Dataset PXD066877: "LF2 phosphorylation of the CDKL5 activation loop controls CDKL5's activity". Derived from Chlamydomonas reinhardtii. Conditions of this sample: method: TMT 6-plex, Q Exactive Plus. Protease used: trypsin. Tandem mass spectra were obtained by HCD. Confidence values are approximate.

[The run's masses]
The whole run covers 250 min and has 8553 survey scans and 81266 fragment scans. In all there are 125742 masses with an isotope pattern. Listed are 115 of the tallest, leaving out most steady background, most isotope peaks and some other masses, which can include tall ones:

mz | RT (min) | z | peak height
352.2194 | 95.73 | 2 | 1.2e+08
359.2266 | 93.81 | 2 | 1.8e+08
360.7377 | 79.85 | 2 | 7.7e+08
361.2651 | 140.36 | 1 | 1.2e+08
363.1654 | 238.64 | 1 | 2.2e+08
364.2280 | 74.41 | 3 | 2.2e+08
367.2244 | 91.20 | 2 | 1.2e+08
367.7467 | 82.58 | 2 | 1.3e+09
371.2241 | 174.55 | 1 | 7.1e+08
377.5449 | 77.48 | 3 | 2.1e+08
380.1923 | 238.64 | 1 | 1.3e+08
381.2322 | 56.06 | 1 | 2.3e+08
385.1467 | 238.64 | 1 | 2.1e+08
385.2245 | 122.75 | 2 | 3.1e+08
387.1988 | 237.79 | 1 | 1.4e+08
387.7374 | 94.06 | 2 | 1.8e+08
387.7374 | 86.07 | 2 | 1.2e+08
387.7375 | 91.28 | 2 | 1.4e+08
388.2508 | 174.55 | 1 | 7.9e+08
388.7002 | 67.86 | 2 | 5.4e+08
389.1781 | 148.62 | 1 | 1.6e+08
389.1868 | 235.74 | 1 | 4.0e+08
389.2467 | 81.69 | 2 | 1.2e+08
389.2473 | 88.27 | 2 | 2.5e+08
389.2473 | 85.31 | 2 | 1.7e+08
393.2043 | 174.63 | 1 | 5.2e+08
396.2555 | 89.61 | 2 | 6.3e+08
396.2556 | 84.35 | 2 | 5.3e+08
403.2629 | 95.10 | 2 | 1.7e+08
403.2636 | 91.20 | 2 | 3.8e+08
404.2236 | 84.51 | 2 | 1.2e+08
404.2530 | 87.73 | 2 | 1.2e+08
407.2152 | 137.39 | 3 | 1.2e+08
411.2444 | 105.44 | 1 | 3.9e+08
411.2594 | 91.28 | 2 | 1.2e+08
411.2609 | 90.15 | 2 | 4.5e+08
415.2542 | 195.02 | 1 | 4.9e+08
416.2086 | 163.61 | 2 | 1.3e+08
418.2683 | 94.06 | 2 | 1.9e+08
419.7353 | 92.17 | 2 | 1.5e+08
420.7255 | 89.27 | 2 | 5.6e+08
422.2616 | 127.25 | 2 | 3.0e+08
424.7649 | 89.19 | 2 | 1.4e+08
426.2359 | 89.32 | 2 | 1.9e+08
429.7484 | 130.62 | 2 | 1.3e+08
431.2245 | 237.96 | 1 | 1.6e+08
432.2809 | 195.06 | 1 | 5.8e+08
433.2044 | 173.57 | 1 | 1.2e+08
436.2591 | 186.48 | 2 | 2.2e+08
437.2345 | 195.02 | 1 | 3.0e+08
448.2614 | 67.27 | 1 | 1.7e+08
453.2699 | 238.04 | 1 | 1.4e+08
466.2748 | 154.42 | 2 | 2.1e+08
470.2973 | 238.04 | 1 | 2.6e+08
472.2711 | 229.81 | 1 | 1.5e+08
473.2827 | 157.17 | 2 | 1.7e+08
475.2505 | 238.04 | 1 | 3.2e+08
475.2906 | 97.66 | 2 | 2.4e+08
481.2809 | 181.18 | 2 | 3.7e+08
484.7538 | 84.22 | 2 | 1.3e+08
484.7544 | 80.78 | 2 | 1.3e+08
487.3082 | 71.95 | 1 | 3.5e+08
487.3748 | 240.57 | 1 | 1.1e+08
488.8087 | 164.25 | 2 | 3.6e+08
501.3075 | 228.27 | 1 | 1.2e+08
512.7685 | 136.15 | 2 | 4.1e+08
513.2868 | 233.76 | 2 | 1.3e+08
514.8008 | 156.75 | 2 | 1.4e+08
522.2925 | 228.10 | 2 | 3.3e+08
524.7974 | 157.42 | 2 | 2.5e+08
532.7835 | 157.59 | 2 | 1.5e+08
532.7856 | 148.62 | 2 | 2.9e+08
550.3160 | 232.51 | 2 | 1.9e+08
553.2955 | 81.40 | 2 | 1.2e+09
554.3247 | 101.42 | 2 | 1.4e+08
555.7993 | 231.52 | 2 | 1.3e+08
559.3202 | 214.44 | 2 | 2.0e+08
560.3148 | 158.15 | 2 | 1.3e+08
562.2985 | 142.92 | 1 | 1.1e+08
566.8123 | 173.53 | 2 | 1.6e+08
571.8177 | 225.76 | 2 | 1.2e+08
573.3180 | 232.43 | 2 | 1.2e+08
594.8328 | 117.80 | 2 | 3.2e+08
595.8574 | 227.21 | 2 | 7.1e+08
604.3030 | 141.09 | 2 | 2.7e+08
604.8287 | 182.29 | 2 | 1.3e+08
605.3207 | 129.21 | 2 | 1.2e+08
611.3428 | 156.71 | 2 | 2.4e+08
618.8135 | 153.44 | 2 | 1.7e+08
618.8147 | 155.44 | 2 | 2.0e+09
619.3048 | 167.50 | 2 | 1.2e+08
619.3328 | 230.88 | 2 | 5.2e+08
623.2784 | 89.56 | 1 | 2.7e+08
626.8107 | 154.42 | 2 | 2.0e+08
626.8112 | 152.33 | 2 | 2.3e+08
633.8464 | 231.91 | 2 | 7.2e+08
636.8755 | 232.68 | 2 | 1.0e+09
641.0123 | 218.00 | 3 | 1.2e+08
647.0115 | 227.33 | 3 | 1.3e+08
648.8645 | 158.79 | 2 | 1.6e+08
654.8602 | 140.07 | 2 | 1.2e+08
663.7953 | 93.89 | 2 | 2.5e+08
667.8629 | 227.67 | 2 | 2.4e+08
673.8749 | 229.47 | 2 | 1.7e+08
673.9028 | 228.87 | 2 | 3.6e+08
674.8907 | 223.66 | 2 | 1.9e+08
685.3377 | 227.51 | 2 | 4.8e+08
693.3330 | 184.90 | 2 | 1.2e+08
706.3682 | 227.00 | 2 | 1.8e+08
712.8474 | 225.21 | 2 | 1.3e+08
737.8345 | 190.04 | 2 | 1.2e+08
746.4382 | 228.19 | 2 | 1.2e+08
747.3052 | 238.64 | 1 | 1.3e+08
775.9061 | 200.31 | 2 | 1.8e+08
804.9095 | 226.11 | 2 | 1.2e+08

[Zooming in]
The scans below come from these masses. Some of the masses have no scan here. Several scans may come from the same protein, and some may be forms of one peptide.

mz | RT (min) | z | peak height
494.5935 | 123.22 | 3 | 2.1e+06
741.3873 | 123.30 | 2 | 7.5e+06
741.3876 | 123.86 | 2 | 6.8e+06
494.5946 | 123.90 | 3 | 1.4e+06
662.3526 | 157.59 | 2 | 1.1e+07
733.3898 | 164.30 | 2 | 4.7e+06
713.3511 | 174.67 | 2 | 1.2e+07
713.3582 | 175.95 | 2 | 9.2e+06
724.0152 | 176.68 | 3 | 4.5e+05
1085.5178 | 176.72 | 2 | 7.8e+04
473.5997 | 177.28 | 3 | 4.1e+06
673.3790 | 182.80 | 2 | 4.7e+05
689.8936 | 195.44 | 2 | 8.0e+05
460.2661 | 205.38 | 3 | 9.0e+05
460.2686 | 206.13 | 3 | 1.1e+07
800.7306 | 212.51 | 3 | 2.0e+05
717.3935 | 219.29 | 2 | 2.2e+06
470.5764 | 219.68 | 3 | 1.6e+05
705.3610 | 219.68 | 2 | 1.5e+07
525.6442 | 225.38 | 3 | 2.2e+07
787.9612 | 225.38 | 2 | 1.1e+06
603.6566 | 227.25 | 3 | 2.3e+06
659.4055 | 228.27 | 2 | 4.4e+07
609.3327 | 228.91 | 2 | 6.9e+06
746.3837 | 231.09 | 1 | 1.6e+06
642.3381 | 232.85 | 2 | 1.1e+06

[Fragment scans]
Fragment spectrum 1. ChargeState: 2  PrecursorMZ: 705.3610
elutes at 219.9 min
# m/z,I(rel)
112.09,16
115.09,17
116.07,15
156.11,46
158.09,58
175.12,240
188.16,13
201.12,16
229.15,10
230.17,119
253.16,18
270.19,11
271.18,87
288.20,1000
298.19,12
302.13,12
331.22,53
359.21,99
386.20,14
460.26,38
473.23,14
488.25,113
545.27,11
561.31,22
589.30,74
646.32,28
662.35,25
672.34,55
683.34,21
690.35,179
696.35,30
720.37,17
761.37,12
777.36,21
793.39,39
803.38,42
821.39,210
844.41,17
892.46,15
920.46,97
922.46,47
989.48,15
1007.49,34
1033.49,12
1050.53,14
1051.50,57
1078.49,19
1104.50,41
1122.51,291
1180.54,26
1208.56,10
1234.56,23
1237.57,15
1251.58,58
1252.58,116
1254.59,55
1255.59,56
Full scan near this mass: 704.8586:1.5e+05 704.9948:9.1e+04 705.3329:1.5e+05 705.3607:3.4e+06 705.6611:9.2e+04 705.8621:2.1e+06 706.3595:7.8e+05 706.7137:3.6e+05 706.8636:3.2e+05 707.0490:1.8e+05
Sequence: (tmt)-EETTMVSDLR
Est. probability: 0.99
Ions assigned:
immonium R-NH3: 112.09
y1-NH3: 158.09
y1: 175.12
cleaved tag: 230.17
y2-H2O: 270.19
y2-NH3: 271.18
y2: 288.20
internal VSD: 302.13
a1: 331.22
b1: 359.21
y3-NH3: 386.20
a2: 460.26
y4-NH3: 473.23
b2: 488.25
a3: 561.31
b3: 589.30
a4: 662.35
b4-H2O: 672.34
b4: 690.35
precursor-H2O²⁺: 696.35
y6: 720.37
a5: 793.39
b5-H2O: 803.38
b5: 821.39
a6: 892.46
b6: 920.46
y8: 922.46
b7-H2O: 989.48
b7: 1007.49
y9-H2O: 1033.49
y9: 1051.50
b8-H2O: 1104.50
b8: 1122.51

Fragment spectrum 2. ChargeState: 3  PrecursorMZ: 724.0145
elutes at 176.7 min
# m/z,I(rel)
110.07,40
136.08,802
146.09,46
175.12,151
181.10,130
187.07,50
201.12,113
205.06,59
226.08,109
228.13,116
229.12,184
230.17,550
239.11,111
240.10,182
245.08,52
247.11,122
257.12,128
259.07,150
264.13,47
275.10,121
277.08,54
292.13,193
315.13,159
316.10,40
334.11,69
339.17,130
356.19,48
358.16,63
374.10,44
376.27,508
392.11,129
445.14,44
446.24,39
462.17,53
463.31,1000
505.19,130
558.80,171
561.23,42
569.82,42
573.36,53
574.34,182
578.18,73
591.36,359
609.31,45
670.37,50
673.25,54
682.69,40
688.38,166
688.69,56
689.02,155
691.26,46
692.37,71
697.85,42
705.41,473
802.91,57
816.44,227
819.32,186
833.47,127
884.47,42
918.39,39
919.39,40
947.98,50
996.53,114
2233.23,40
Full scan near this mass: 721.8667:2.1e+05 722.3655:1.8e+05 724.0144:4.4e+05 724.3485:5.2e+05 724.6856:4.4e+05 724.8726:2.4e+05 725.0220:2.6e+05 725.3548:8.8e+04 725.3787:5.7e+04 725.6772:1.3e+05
Sequence: IDEM(ox)GEQVQQYQNQSK(tmt)
Est. probability: 0.99
Ions assigned:
immonium Y: 136.08
internal GE: 187.07
a2: 201.12
internal M(ox)G: 205.06
internal QV: 228.13
b2: 229.12
cleaved tag: 230.17
internal DE: 245.08
internal QQ: 257.12
internal EM(ox)-H2O: 259.07
internal QY-CO: 264.13
internal EM(ox): 277.08
internal QY: 292.13
internal GEQ: 315.13
internal EM(ox)G-H2O: 316.10
internal EM(ox)G: 334.11
internal QVQ: 356.19
b3: 358.16
internal DEM(ox)-H2O: 374.10
y1: 376.27
internal DEM(ox): 392.11
internal M(ox)GEQ: 462.17
y2: 463.31
b4: 505.19
y3-H2O: 573.36
y3-NH3: 574.34
y3: 591.36
b6-H2O: 673.25
y4-NH3: 688.38
b6: 691.26
y4: 705.41
y5-NH3: 816.44
b7: 819.32
y5: 833.47
b8: 918.39
b8 iso1: 919.39
y6: 996.53

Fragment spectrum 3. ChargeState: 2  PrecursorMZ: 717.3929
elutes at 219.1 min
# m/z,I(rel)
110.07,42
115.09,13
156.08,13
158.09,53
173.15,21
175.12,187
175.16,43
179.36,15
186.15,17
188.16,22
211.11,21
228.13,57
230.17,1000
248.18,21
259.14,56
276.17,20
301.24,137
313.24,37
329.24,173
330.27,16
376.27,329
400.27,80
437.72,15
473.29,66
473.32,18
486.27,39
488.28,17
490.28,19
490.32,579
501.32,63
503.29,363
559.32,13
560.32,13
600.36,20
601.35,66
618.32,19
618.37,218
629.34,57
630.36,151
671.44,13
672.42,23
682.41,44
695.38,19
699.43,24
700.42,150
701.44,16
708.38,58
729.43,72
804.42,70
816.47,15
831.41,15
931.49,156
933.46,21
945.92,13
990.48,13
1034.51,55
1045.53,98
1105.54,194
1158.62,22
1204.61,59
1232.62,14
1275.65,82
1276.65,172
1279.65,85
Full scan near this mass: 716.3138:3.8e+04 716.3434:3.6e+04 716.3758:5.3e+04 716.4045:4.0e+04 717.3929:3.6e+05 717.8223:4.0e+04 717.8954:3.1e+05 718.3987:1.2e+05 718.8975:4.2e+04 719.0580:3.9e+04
Sequence: (tmt)-VATEVSDNLTR
Est. probability: 0.99
Ions assigned:
y1-NH3: 158.09
y1: 175.12
cleaved tag: 230.17
y2-NH3: 259.14
y2: 276.17
a1: 301.24
b1: 329.24
b2: 400.27
a3: 473.32
y4-NH3: 486.27
b3: 501.32
y4: 503.29
y5: 618.32
b4: 630.36
a5: 701.44
precursor-H2O²⁺: 708.38
b5: 729.43
y7: 804.42
b6: 816.47
b7: 931.49
y8: 933.46
y9: 1034.51
b8: 1045.53
y10: 1105.54
b9: 1158.62

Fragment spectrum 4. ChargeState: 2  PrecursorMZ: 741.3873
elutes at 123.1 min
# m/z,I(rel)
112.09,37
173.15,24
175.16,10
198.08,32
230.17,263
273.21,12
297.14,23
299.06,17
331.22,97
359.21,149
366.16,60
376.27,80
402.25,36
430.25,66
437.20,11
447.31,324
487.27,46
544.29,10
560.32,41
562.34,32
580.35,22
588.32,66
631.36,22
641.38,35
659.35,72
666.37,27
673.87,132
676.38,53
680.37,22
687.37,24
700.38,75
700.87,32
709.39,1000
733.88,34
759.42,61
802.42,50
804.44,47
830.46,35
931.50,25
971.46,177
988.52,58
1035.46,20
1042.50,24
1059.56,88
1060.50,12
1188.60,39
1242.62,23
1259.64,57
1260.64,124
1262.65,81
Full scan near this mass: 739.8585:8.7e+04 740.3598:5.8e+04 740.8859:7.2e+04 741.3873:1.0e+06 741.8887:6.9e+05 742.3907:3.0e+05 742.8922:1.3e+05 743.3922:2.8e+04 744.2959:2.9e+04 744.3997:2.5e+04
Sequence: (tmt)-EAGTAM(ox)NDAK(tmt)
Est. probability: 0.99
Ions assigned:
cleaved tag: 230.17
a1: 331.22
b1: 359.21
y1: 376.27
a2: 402.25
b2: 430.25
y2: 447.31
b3: 487.27
a4: 560.32
y3: 562.34
b4: 588.32
a5: 631.36
b5: 659.35
y4: 676.38
precursor-CH4SO²⁺: 709.39
y5-CH4SO: 759.42
y6-CH4SO: 830.46
y7-CH4SO: 931.50
b8-CH4SO: 971.46
y8-CH4SO: 988.52
b8: 1035.46
b9-CH4SO: 1042.50
y9-CH4SO: 1059.56

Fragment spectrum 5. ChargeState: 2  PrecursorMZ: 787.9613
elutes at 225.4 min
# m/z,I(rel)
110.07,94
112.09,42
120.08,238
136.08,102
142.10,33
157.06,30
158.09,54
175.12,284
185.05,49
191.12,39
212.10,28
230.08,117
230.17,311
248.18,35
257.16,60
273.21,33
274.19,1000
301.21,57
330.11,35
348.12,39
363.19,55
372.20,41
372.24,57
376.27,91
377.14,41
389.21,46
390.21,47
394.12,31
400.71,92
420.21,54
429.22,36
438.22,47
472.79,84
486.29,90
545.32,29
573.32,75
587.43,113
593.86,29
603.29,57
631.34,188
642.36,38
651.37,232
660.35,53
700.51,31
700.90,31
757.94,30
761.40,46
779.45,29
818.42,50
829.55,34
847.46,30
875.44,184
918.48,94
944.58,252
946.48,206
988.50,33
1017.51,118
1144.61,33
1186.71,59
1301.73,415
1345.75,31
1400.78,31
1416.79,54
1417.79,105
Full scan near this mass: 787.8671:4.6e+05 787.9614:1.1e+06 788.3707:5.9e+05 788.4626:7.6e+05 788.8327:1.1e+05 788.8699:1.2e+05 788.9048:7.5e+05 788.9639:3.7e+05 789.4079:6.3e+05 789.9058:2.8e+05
Sequence: (tmt)-K(tmt)IEDLEDVR
Est. probability: 0.99
Ions assigned:
immonium R-NH3: 112.09
y1-NH3: 158.09
y1: 175.12
cleaved tag: 230.17
y2-NH3: 257.16
y2: 274.19
y3: 389.21
b4²⁺: 472.79
b1: 587.43
b6²⁺: 593.86
y5: 631.34
b7-H2O²⁺: 642.36
b7²⁺: 651.37
b2: 700.51
b8²⁺: 700.90
precursor-NH3²⁺: 779.45
b3: 829.55
b4: 944.58
y8: 988.50
b6: 1186.71
b7: 1301.73
Probable co-eluting peptide: (tmt)-AAGGSSTGGAAFDNY/2 at m/z 787.87, with b2 372.24, b4 486.29, b5 573.32, b6 660.35, b7 761.40, b8 818.42, b9 875.44, b10 946.48, b11 1017.51

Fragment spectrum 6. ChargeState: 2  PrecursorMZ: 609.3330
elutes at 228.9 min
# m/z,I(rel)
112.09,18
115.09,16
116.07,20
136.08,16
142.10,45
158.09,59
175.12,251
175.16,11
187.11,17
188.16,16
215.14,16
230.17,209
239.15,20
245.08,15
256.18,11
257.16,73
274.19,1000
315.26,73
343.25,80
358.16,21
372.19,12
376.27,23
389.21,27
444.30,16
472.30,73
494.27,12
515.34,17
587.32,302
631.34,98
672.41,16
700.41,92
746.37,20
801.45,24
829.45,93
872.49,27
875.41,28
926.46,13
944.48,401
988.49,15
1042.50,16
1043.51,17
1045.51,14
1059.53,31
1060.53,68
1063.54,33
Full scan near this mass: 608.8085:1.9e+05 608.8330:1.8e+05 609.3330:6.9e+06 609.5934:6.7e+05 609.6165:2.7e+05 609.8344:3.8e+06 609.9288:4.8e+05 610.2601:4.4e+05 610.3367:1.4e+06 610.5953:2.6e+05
Compared with scan 5, the neutral mass is about 357.26 Da lighter. The peaks in common include that scan's y1, y2, y3 and y5. Moved by the same mass: scan 5's b2 to 343.25 (b1 here), b3 to 472.30 (b2 here), b4 to 587.32 (b3 here), b6 to 829.45 (b5 here), b7 to 944.48 (b6 here).
Sequence: (tmt)-IEDLEDVR
Est. probability: 0.99
Ions assigned:
immonium R-NH3: 112.09
y1-NH3: 158.09
y1: 175.12
cleaved tag: 230.17
internal ED: 245.08
y2-H2O: 256.18
y2-NH3: 257.16
y2: 274.19
a1: 315.26
b1: 343.25
internal EDL: 358.16
y3-NH3: 372.19
y3: 389.21
a2: 444.30
b2: 472.30
b3: 587.32
y5: 631.34
a4: 672.41
b4: 700.41
y6: 746.37
a5: 801.45
b5: 829.45
y7: 875.41
b6-H2O: 926.46
b6: 944.48

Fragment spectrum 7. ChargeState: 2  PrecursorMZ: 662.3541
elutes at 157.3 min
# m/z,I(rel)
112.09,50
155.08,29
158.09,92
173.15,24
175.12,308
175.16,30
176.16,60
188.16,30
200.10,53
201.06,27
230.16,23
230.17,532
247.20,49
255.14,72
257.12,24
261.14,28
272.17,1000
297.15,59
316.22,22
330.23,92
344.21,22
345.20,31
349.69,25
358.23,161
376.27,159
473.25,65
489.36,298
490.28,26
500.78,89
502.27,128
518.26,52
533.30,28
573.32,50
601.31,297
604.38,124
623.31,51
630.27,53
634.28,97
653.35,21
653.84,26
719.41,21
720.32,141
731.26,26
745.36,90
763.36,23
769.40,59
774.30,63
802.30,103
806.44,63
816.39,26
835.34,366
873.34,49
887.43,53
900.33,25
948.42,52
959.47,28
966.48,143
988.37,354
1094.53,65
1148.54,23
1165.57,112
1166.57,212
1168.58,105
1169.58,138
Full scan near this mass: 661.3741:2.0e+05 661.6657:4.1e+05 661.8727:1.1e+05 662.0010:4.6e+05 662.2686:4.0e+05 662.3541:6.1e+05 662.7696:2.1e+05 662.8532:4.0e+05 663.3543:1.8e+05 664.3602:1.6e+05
Sequence: (tmt)-QC(cam)SDDLK(tmt)
Est. probability: 0.99
Ions assigned:
cleaved tag: 230.17
a1: 330.23
b1: 358.23
y1: 376.27
y2: 489.36
b2: 518.26
y3: 604.38
precursor-H2O²⁺: 653.35
precursor-NH3²⁺: 653.84
y4: 719.41
b4: 720.32
y5: 806.44
b5: 835.34
b6: 948.42
y6: 966.48

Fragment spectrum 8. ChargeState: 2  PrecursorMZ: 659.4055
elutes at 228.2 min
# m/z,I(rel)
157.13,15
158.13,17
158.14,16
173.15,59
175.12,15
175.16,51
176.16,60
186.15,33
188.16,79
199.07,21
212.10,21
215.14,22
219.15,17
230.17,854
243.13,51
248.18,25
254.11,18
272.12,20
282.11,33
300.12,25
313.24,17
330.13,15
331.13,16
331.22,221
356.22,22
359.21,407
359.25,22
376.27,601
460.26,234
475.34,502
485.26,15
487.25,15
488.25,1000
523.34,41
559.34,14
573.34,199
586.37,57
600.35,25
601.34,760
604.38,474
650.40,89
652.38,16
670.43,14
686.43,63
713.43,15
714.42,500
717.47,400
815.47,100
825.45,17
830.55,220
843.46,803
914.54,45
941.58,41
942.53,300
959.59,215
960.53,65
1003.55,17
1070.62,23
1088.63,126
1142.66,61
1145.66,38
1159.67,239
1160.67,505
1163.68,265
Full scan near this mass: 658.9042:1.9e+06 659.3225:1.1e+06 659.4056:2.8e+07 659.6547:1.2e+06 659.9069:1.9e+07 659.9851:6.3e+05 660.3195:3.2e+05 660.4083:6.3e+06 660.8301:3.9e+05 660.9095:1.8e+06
Sequence: (tmt)-EEIIEVK(tmt)
Est. probability: 0.99
Ions assigned:
internal EI-CO: 215.14
cleaved tag: 230.17
internal EI: 243.13
a1: 331.22
internal EII: 356.22
b1: 359.21
y1-NH3: 359.25
y1: 376.27
a2: 460.26
y2: 475.34
internal EIIE: 485.26
b2: 488.25
a3: 573.34
y3-H2O: 586.37
b3: 601.34
y3: 604.38
precursor-H2O²⁺: 650.40
a4: 686.43
b4: 714.42
y4: 717.47
a5: 815.47
b5-H2O: 825.45
y5: 830.55
b5: 843.46
a6: 914.54
y6-H2O: 941.58
b6: 942.53
y6: 959.59

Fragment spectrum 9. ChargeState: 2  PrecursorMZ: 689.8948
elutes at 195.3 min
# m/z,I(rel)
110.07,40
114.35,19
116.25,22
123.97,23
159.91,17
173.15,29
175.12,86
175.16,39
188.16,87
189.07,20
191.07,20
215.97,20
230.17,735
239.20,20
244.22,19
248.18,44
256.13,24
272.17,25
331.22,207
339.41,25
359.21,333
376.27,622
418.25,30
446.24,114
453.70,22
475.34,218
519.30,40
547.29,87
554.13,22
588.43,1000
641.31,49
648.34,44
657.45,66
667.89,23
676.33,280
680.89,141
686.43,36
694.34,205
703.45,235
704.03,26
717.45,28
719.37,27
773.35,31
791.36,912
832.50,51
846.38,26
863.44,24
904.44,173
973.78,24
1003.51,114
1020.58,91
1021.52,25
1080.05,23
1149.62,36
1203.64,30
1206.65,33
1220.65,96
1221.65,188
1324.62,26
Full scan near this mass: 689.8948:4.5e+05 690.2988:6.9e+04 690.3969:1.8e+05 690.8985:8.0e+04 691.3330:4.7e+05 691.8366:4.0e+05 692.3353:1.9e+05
Sequence: (tmt)-ESTEDLVK(tmt)
Est. probability: 0.99
Ions assigned:
cleaved tag: 230.17
a1: 331.22
b1: 359.21
y1: 376.27
a2: 418.25
b2: 446.24
y2: 475.34
a3: 519.30
b3: 547.29
y3: 588.43
a4: 648.34
b4: 676.33
precursor-H2O²⁺: 680.89
y4-NH3: 686.43
y4: 703.45
b5-H2O: 773.35
b5: 791.36
y5: 832.50
b6: 904.44
b7: 1003.51
y7: 1020.58

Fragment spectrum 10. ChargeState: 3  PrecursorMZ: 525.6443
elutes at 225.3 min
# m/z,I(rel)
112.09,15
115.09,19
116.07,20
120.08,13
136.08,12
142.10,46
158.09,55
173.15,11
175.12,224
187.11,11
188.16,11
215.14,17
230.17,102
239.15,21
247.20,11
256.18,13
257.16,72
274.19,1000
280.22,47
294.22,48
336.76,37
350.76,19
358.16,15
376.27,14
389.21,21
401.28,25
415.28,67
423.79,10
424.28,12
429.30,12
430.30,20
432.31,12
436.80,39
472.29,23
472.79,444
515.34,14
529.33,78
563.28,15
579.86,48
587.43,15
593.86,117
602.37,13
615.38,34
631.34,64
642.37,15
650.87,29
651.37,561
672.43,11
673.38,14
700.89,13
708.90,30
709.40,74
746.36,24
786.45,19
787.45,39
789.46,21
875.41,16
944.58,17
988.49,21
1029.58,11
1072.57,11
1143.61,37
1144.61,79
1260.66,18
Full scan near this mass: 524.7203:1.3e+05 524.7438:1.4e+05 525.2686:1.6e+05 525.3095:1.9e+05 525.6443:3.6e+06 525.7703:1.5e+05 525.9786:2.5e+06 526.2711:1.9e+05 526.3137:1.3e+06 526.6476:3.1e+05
Same neutral mass as scan 5, at another charge and at about the same time. Shared peaks include scan 5's b4²⁺, b6²⁺, b7²⁺, y1, y2, y3, y5 and y8.
Sequence: (tmt)-K(tmt)IEDLEDVR
Est. probability: 0.99
Ions assigned:
immonium R-NH3: 112.09
y1-NH3: 158.09
y1: 175.12
cleaved tag: 230.17
y2-H2O: 256.18
y2-NH3: 257.16
y2: 274.19
b1²⁺: 294.22
b2²⁺: 350.76
internal IED: 358.16
y3: 389.21
b3²⁺: 415.28
b4²⁺: 472.79
b5²⁺: 529.33
b1: 587.43
b6²⁺: 593.86
y5: 631.34
b7-H2O²⁺: 642.37
b7²⁺: 651.37
y6: 746.36
y7: 875.41
b4: 944.58
y8: 988.49

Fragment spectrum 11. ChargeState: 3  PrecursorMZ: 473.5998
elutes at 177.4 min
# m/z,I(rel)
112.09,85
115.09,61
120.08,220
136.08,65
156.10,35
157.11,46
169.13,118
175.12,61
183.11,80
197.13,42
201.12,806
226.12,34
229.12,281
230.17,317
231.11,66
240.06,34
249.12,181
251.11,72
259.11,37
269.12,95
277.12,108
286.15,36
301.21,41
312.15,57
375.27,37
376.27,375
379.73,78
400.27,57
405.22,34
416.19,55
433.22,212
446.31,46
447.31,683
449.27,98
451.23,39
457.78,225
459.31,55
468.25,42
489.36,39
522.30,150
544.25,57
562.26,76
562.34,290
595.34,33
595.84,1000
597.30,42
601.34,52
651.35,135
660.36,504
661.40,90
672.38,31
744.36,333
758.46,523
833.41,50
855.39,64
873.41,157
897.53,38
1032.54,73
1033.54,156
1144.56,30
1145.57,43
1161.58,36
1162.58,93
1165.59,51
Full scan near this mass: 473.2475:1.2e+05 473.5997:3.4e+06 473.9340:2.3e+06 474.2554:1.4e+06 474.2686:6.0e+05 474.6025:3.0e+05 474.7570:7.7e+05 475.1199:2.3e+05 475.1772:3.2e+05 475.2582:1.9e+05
Sequence: VEFERPVDAK(tmt)
Est. probability: 0.99
Ions assigned:
immonium R-NH3: 112.09
immonium F: 120.08
internal PV-CO: 169.13
internal PV: 197.13
a2: 201.12
b2: 229.12
cleaved tag: 230.17
internal EF-CO: 249.12
internal EF-H2O: 259.11
internal EF: 277.12
internal ER: 286.15
internal PVD: 312.15
y1: 376.27
y5²⁺: 379.73
internal FER: 433.22
y2: 447.31
y6-NH3²⁺: 449.27
y6²⁺: 457.78
internal RPVD: 468.25
y7²⁺: 522.30
internal EFER: 562.26
y3: 562.34
y8²⁺: 595.84
y9-H2O²⁺: 651.35
y9²⁺: 660.36
y4: 661.40
y5: 758.46
y6-NH3: 897.53

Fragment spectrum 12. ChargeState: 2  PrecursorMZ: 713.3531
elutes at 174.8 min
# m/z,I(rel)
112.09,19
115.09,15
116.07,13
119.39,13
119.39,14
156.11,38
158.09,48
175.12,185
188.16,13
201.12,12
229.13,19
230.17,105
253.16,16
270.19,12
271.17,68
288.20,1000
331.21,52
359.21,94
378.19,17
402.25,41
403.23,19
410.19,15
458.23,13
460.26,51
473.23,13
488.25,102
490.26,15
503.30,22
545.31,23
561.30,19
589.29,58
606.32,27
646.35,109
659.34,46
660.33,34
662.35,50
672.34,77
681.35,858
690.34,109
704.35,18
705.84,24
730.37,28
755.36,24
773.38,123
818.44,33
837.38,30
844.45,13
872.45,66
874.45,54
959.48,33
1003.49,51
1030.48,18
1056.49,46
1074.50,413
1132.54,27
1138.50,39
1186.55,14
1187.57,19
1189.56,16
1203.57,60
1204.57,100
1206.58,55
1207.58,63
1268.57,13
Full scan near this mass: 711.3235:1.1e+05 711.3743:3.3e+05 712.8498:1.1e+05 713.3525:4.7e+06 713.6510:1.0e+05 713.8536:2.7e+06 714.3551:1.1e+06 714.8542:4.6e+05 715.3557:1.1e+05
Against scan 1, the neutral mass is about 15.98 Da heavier. Recurring here: that scan's b1, b2, b3, b4, y1 and y2. Shifted by that mass: scan 1's b5 to 837.38, b8 to 1138.50.
Sequence: (tmt)-EETTM(ox)VSDLR
Est. probability: 0.90
Ions assigned:
immonium R-NH3: 112.09
y1-NH3: 158.09
y1: 175.12
cleaved tag: 230.17
y2-H2O: 270.19
y2-NH3: 271.17
y2: 288.20
a1: 331.21
b1: 359.21
y3: 403.23
a2: 460.26
y4-NH3: 473.23
b2: 488.25
y4: 490.26
a3: 561.30
b3: 589.29
a4: 662.35
precursor-CH4SO²⁺: 681.35
b4: 690.34
precursor-H2O²⁺: 704.35
b5-CH4SO: 773.38
b5: 837.38
b6-CH4SO: 872.45
y8-CH4SO: 874.45
b7-CH4SO: 959.48
y9-CH4SO: 1003.49
b8-CH4SO: 1074.50
b8: 1138.50

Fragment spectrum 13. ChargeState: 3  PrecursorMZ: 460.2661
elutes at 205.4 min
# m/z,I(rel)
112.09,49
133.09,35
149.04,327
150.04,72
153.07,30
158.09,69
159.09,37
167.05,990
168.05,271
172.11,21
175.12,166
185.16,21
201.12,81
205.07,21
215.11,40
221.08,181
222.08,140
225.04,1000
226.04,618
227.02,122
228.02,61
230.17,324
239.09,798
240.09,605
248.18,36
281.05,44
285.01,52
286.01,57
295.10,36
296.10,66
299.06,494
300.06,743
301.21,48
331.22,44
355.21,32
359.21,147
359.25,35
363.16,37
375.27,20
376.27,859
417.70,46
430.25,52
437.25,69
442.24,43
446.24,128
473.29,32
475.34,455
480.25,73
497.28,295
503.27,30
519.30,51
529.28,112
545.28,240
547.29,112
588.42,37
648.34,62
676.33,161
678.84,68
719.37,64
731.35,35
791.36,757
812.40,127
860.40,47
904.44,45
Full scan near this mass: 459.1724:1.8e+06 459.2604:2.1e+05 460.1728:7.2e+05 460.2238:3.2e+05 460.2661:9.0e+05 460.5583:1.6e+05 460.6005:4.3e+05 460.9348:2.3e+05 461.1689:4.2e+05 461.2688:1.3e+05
The same neutral mass as scan 9, at another charge, but 10 min later. The peaks in common include scan 9's b2, b3, b4, b5, b6, y1, y2 and y3.
Sequence: (tmt)-ESTEDLVK(tmt)
Est. probability: 0.99
Ions assigned:
cleaved tag: 230.17
a1: 331.22
b1: 359.21
y1-NH3: 359.25
y1: 376.27
b2: 446.24
y2: 475.34
a3: 519.30
b3-H2O: 529.28
b3: 547.29
y3: 588.42
a4: 648.34
b4: 676.33
b5: 791.36
b6: 904.44

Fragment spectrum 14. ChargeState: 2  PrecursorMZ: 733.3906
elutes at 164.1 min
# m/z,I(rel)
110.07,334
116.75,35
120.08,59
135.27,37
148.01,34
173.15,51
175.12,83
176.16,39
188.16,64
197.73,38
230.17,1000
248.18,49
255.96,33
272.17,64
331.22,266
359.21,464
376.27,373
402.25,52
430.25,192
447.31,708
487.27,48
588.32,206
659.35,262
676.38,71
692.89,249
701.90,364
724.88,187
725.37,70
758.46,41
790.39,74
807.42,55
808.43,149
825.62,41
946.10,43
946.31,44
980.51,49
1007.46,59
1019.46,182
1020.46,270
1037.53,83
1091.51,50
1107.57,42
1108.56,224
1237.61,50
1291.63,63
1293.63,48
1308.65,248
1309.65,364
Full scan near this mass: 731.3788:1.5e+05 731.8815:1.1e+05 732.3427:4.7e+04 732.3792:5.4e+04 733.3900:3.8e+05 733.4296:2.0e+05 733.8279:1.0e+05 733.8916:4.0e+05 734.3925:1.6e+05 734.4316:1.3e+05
Compared with scan 4, the neutral mass is about 15.99 Da lighter. The peaks in common include scan 4's b1, b2, b3, b4, b5, y1, y2 and y4. Moved by the same mass: scan 4's b8 to 1019.46.
Sequence: (tmt)-EAGTAMNDAK(tmt)
Est. probability: 0.99
Ions assigned:
cleaved tag: 230.17
a1: 331.22
b1: 359.21
y1: 376.27
a2: 402.25
b2: 430.25
y2: 447.31
b3: 487.27
b4: 588.32
b5: 659.35
y4: 676.38
b6: 790.39
y5: 807.42
b8: 1019.46
y9: 1107.57

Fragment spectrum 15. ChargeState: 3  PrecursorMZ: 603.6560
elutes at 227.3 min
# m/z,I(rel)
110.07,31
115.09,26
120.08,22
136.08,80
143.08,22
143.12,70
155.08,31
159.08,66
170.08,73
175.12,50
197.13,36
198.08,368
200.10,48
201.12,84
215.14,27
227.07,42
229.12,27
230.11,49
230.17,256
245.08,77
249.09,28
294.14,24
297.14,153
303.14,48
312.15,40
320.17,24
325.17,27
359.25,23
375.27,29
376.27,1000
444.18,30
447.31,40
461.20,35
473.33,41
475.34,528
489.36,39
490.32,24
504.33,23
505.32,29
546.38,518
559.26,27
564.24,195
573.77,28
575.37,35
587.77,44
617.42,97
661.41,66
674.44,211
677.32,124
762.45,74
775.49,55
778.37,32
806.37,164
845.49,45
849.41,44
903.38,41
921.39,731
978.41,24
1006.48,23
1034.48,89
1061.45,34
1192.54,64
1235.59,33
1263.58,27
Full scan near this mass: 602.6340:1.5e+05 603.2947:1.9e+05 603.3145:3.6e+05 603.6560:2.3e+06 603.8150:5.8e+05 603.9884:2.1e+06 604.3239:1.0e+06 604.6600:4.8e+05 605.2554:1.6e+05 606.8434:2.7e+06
Sequence: YREDIEDLTGAAVK(tmt)
Est. probability: 0.99
Ions assigned:
internal AA-CO: 115.09
immonium Y: 136.08
internal AA: 143.08
internal TG: 159.08
internal LT-H2O: 197.13
internal GAA: 200.10
internal DI-CO: 201.12
internal LT: 215.14
internal ED-H2O: 227.07
internal DI: 229.12
internal TGA: 230.11
cleaved tag: 230.17
internal ED: 245.08
b2-NH3: 303.14
b2: 320.17
y1-NH3: 359.25
y1: 376.27
b7²⁺: 461.20
y2: 475.34
y3: 546.38
b9-H2O²⁺: 559.26
b4: 564.24
b10-H2O²⁺: 587.77
y4: 617.42
y5: 674.44
b5: 677.32
y6: 775.49
a6: 778.37
b6: 806.37
b7-H2O: 903.38
b7: 921.39
a8: 1006.48
b8: 1034.48
b10: 1192.54
a11: 1235.59
b11: 1263.58

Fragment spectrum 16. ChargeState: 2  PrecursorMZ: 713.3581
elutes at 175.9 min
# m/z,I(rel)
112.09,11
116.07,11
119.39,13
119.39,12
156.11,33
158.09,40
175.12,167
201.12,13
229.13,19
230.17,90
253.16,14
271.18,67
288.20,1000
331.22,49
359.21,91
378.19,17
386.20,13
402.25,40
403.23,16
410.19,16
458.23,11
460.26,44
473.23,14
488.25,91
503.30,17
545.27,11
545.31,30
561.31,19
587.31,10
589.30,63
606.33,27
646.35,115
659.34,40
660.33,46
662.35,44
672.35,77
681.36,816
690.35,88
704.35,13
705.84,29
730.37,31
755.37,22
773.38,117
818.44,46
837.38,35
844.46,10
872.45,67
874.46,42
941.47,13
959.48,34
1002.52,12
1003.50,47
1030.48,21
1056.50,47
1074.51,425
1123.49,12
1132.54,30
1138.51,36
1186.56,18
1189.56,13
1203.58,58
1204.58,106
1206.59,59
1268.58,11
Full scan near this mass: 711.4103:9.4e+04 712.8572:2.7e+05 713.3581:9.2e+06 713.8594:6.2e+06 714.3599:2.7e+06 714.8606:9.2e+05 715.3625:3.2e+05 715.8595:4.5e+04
The same precursor as scan 12. Recurring here: that scan's b2, b3, b4, b5, b8, y1, y2 and y3.
Sequence: (tmt)-EETTM(ox)VSDLR
Est. probability: 0.99
Ions assigned:
immonium R-NH3: 112.09
y1-NH3: 158.09
y1: 175.12
cleaved tag: 230.17
y2-NH3: 271.18
y2: 288.20
a1: 331.22
b1: 359.21
y3-NH3: 386.20
y3: 403.23
a2: 460.26
y4-NH3: 473.23
b2: 488.25
a3: 561.31
b3: 589.30
a4: 662.35
precursor-CH4SO²⁺: 681.36
b4: 690.35
precursor-H2O²⁺: 704.35
b5-CH4SO: 773.38
b5: 837.38
b6-CH4SO: 872.45
y8-CH4SO: 874.46
b7-CH4SO: 959.48
y9-CH4SO: 1003.50
b8-CH4SO: 1074.51
b8: 1138.51

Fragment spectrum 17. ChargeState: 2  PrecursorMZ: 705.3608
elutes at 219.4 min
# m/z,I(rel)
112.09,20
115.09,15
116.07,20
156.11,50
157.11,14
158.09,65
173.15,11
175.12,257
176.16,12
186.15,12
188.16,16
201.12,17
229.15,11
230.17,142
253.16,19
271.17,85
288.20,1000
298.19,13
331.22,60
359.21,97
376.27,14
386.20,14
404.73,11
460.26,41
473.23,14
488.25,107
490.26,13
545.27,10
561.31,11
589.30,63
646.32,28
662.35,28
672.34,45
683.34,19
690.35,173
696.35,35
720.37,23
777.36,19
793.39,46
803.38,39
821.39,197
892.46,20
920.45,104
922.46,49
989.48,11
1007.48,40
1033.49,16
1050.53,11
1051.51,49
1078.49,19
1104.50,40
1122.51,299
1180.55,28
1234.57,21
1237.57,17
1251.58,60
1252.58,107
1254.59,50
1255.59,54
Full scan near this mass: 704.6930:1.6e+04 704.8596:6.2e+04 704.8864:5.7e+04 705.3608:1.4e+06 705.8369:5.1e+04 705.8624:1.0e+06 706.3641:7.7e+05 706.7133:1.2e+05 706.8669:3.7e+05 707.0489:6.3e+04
Same precursor as scan 1. Shared peaks include that scan's b6, b7, b8, y1, y2, y6, y8 and y9.
Sequence: (tmt)-EETTMVSDLR
Est. probability: 0.99
Ions assigned:
immonium R-NH3: 112.09
y1-H2O: 157.11
y1-NH3: 158.09
y1: 175.12
cleaved tag: 230.17
y2-NH3: 271.17
y2: 288.20
a1: 331.22
b1: 359.21
y3-NH3: 386.20
a2: 460.26
y4-NH3: 473.23
b2: 488.25
y4: 490.26
a3: 561.31
b3: 589.30
a4: 662.35
b4-H2O: 672.34
b4: 690.35
precursor-H2O²⁺: 696.35
y6: 720.37
a5: 793.39
b5-H2O: 803.38
b5: 821.39
a6: 892.46
b6: 920.45
y8: 922.46
b7-H2O: 989.48
b7: 1007.48
y9-H2O: 1033.49
y9: 1051.51
b8-H2O: 1104.50
b8: 1122.51

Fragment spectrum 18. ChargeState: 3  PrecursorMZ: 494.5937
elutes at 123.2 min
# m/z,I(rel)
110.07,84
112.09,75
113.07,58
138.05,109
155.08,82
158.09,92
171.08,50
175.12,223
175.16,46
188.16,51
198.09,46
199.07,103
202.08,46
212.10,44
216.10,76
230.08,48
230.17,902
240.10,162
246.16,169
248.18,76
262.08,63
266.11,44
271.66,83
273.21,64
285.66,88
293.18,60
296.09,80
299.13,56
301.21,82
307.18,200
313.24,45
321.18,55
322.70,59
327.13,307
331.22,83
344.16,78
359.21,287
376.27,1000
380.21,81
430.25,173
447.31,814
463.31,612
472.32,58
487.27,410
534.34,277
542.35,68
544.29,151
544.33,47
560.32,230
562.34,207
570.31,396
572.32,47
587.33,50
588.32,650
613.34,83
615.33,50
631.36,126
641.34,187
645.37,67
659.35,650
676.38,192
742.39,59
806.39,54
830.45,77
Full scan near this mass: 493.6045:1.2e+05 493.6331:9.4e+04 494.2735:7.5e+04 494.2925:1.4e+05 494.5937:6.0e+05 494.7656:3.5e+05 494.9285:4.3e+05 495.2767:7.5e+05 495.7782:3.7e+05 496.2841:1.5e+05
Same neutral mass as scan 4, at another charge and at about the same time. Shared peaks include scan 4's b2, b3, b4, b5, y1, y2, y3 and y4.
Sequence: (tmt)-EAGTAM(ox)NDAK(tmt)
Est. probability: 0.99
Ions assigned:
internal ND-CO: 202.08
internal ND: 230.08
cleaved tag: 230.17
internal M(ox)N: 262.08
a1: 331.22
b1: 359.21
y1: 376.27
b2: 430.25
y2: 447.31
b3: 487.27
y3-H2O: 544.33
a4: 560.32
y3: 562.34
b4-H2O: 570.31
b4: 588.32
a5: 631.36
b5-H2O: 641.34
b5: 659.35
y4: 676.38
b6-CH4SO: 742.39
b6: 806.39
y6-CH4SO: 830.45

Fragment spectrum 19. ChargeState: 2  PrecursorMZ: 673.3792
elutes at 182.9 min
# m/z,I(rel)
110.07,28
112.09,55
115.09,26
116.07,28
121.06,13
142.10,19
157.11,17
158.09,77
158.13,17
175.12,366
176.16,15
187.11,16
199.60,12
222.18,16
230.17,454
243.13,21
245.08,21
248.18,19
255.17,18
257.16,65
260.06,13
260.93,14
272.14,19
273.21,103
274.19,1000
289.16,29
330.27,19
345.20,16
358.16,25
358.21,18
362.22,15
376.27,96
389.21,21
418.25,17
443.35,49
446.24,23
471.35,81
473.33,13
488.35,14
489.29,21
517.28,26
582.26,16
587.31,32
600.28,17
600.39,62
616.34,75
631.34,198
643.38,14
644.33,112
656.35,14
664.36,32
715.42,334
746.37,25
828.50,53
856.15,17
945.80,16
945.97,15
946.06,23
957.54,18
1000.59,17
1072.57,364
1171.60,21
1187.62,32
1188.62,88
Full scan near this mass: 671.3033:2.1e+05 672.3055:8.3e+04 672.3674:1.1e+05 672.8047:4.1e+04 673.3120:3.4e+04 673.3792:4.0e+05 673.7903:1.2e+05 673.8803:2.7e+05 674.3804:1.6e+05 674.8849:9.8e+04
Against scan 5, the neutral mass is about 229.16 Da lighter. The peaks in common include that scan's y1, y2, y3 and y5. Moved by the same mass, divided by the ion's charge: that scan's b2 to 471.35, b3 to 600.39, b4 to 715.42, b4²⁺ to 358.21, b6 to 957.54.
Sequence: K(tmt)IEDLEDVR
Est. probability: 0.75
Could also be: (tmt)-KIEDLEDVR (0.10)
Localization is not certain.
Ions assigned under the best match:
immonium R-NH3: 112.09
y1-H2O: 157.11
y1-NH3: 158.09
y1: 175.12
cleaved tag: 230.17
internal IE: 243.13
internal ED: 245.08
y2-NH3: 257.16
y2: 274.19
a1: 330.27
internal IED: 358.16
b4²⁺: 358.21
y3: 389.21
a2: 443.35
b2: 471.35
b3: 600.39
y5: 631.34
b4: 715.42
y6: 746.37
b5: 828.50
b6: 957.54
b7: 1072.57

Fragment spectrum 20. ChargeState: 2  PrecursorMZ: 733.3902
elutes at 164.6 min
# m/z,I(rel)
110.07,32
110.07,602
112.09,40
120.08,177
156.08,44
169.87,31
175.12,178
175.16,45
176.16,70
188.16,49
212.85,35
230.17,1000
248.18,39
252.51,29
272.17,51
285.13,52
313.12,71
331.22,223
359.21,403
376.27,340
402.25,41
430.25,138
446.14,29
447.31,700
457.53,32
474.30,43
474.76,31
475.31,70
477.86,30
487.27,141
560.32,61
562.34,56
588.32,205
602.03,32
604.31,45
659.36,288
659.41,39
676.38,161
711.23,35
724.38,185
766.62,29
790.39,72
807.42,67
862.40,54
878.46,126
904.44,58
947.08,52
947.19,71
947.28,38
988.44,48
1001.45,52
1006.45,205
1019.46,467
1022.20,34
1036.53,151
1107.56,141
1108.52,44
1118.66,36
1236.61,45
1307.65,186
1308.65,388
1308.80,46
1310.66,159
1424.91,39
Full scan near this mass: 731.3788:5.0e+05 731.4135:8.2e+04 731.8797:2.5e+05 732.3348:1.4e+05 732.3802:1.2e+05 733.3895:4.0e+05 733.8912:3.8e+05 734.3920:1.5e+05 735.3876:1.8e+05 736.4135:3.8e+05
The same precursor as scan 14. Shared peaks include scan 14's b5, b6, b8, y1, y2, y4, y5 and y9.
Sequence: (tmt)-EAGTAMNDAK(tmt)
Est. probability: 0.99
Ions assigned:
cleaved tag: 230.17
a1: 331.22
b1: 359.21
y1: 376.27
a2: 402.25
b2: 430.25
y2: 447.31
b3: 487.27
a4: 560.32
y3: 562.34
b4: 588.32
b5: 659.36
y4: 676.38
precursor-H2O²⁺: 724.38
b6: 790.39
y5: 807.42
y6: 878.46
b7: 904.44
b8-H2O: 1001.45
b8: 1019.46
y8: 1036.53
y9: 1107.56

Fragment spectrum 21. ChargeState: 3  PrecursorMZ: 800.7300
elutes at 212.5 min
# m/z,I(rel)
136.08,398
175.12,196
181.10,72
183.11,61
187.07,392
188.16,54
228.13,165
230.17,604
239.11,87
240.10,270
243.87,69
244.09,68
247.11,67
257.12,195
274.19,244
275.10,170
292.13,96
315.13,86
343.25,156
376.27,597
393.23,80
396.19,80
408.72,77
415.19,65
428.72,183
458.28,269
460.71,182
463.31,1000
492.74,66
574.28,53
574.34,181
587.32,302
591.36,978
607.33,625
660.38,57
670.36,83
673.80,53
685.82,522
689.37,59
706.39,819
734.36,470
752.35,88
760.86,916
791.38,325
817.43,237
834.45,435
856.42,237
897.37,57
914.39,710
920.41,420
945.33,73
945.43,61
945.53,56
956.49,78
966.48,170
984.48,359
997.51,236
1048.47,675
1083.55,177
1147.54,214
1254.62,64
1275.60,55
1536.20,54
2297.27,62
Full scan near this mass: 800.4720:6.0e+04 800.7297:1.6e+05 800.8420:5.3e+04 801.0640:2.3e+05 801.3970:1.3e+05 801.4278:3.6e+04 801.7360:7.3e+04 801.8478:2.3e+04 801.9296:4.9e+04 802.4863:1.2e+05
Against scan 2, this peptide measures about 230.15 Da heavier. Recurring here: that scan's y1, y2 and y3.
Sequence: (tmt)-IDEM(ox)GEQVQQYQN(deam)QSK(tmt)
Est. probability: 0.98
Ions assigned:
immonium Y: 136.08
internal GE: 187.07
internal QV: 228.13
cleaved tag: 230.17
internal QN(deam): 244.09
internal QQ: 257.12
internal QY: 292.13
internal GEQ: 315.13
b1: 343.25
y1: 376.27
y5-H2O²⁺: 408.72
b2: 458.28
y2: 463.31
y3-NH3: 574.34
b3: 587.32
y3: 591.36
b4-CH4SO: 670.36
y4-NH3: 689.37
y4: 706.39
b4: 734.36
b5: 791.38
y5-NH3: 817.43
y5: 834.45
b6-CH4SO: 856.42
b6: 920.41
b7-CH4SO: 984.48
y6: 997.51
b7: 1048.47
b8-CH4SO: 1083.55
b8: 1147.54
b9: 1275.60

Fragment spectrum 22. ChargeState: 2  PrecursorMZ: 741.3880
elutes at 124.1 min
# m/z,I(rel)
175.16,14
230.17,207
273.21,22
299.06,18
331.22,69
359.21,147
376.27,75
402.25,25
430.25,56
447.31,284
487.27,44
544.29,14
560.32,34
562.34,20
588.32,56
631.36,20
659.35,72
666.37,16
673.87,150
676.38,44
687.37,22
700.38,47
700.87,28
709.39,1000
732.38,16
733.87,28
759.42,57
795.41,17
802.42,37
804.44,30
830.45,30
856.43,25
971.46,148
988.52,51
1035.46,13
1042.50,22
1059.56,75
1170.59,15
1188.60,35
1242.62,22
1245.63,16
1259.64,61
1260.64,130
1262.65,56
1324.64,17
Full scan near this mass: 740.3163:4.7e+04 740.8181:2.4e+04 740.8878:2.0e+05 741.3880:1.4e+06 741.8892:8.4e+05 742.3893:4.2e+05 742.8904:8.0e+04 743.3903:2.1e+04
The same precursor as scan 4. Recurring here: scan 4's b3, b4, b5, b8, y1, y2, y3 and y4.
Sequence: (tmt)-EAGTAM(ox)NDAK(tmt)
Est. probability: 0.99
Ions assigned:
cleaved tag: 230.17
a1: 331.22
b1: 359.21
y1: 376.27
a2: 402.25
b2: 430.25
y2: 447.31
b3: 487.27
a4: 560.32
y3: 562.34
b4: 588.32
a5: 631.36
b5: 659.35
y4: 676.38
precursor-CH4SO²⁺: 709.39
precursor-H2O²⁺: 732.38
y5-CH4SO: 759.42
y6-CH4SO: 830.45
b7-CH4SO: 856.43
b8-CH4SO: 971.46
y8-CH4SO: 988.52
b8: 1035.46
y9-CH4SO: 1059.56

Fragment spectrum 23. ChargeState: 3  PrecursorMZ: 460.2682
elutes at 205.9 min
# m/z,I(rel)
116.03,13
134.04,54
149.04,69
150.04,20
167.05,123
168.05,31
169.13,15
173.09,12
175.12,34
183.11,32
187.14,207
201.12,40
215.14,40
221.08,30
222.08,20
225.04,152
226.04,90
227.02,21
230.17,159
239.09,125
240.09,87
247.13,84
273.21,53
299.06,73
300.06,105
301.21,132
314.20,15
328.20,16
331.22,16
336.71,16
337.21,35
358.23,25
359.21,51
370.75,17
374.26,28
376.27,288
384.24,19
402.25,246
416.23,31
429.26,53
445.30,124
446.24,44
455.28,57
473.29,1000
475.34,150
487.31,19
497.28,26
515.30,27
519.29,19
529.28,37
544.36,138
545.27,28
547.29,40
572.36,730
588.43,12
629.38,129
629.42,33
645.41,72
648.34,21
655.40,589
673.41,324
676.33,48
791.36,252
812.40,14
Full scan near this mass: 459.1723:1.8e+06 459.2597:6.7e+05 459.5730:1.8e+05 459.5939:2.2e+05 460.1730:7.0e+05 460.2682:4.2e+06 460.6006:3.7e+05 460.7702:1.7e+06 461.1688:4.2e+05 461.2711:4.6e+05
The same precursor as scan 13. The peaks in common include scan 13's b1, b2, b3, b4, b5, y1, y2 and y3.
Sequence: (tmt)-ESTEDLVK(tmt)
Est. probability: 0.90
Ions assigned:
cleaved tag: 230.17
a1: 331.22
b1: 359.21
y1: 376.27
b2: 446.24
y2: 475.34
a3: 519.29
b3-H2O: 529.28
b3: 547.29
y3: 588.43
a4: 648.34
b4: 676.33
b5: 791.36

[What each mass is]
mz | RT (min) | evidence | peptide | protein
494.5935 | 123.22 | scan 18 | (tmt)-EAGTAM(ox)NDAK(tmt) | ODA2
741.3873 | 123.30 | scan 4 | (tmt)-EAGTAM(ox)NDAK(tmt) | ODA2
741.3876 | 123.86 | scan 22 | (tmt)-EAGTAM(ox)NDAK(tmt) | ODA2
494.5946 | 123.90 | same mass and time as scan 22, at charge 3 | (tmt)-EAGTAM(ox)NDAK(tmt) | ODA2
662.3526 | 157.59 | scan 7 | (tmt)-QC(cam)SDDLK(tmt) | ODA2
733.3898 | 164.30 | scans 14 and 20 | (tmt)-EAGTAMNDAK(tmt) | ODA2
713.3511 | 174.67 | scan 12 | (tmt)-EETTM(ox)VSDLR | ODA2
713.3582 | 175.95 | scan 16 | (tmt)-EETTM(ox)VSDLR | ODA2
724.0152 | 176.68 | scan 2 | IDEM(ox)GEQVQQYQNQSK(tmt) | ODA2
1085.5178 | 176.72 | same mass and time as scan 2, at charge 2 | IDEM(ox)GEQVQQYQNQSK(tmt) | ODA2
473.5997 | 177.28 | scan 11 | VEFERPVDAK(tmt) | ODA2
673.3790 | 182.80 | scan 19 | K(tmt)IEDLEDVR (site uncertain) | ODA2
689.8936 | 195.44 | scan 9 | (tmt)-ESTEDLVK(tmt) | ODA2
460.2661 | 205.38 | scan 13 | (tmt)-ESTEDLVK(tmt) | ODA2
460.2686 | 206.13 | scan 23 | (tmt)-ESTEDLVK(tmt) | ODA2
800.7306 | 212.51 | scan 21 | (tmt)-IDEM(ox)GEQVQQYQN(deam)QSK(tmt) | ODA2
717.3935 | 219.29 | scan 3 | (tmt)-VATEVSDNLTR | ODA2
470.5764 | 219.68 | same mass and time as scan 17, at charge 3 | (tmt)-EETTMVSDLR | ODA2
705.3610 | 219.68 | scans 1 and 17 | (tmt)-EETTMVSDLR | ODA2
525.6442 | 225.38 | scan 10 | (tmt)-K(tmt)IEDLEDVR | ODA2
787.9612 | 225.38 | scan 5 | (tmt)-K(tmt)IEDLEDVR | ODA2
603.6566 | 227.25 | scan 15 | YREDIEDLTGAAVK(tmt) | ODA2
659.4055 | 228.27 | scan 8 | (tmt)-EEIIEVK(tmt) | ODA2
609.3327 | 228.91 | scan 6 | (tmt)-IEDLEDVR | ODA2
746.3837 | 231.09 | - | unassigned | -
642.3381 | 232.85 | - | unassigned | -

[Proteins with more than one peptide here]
- Scans 1, 2, 3, 4, 5, 6, 7, 8, 9, 10, 11, 12, 13, 14, 15, 16, 17, 18, 19, 20, 21, 22 and 23: 11 peptides of Dynein gamma chain, flagellar outer arm (ODA2, Q39575). These scans cover residues 1065-1071, 1086-1094, 1134-1143, 1152-1162, 1280-1295, 1367-1387, 1613-1622, 1737-1744 and 2306-2315 of its 4485 residues.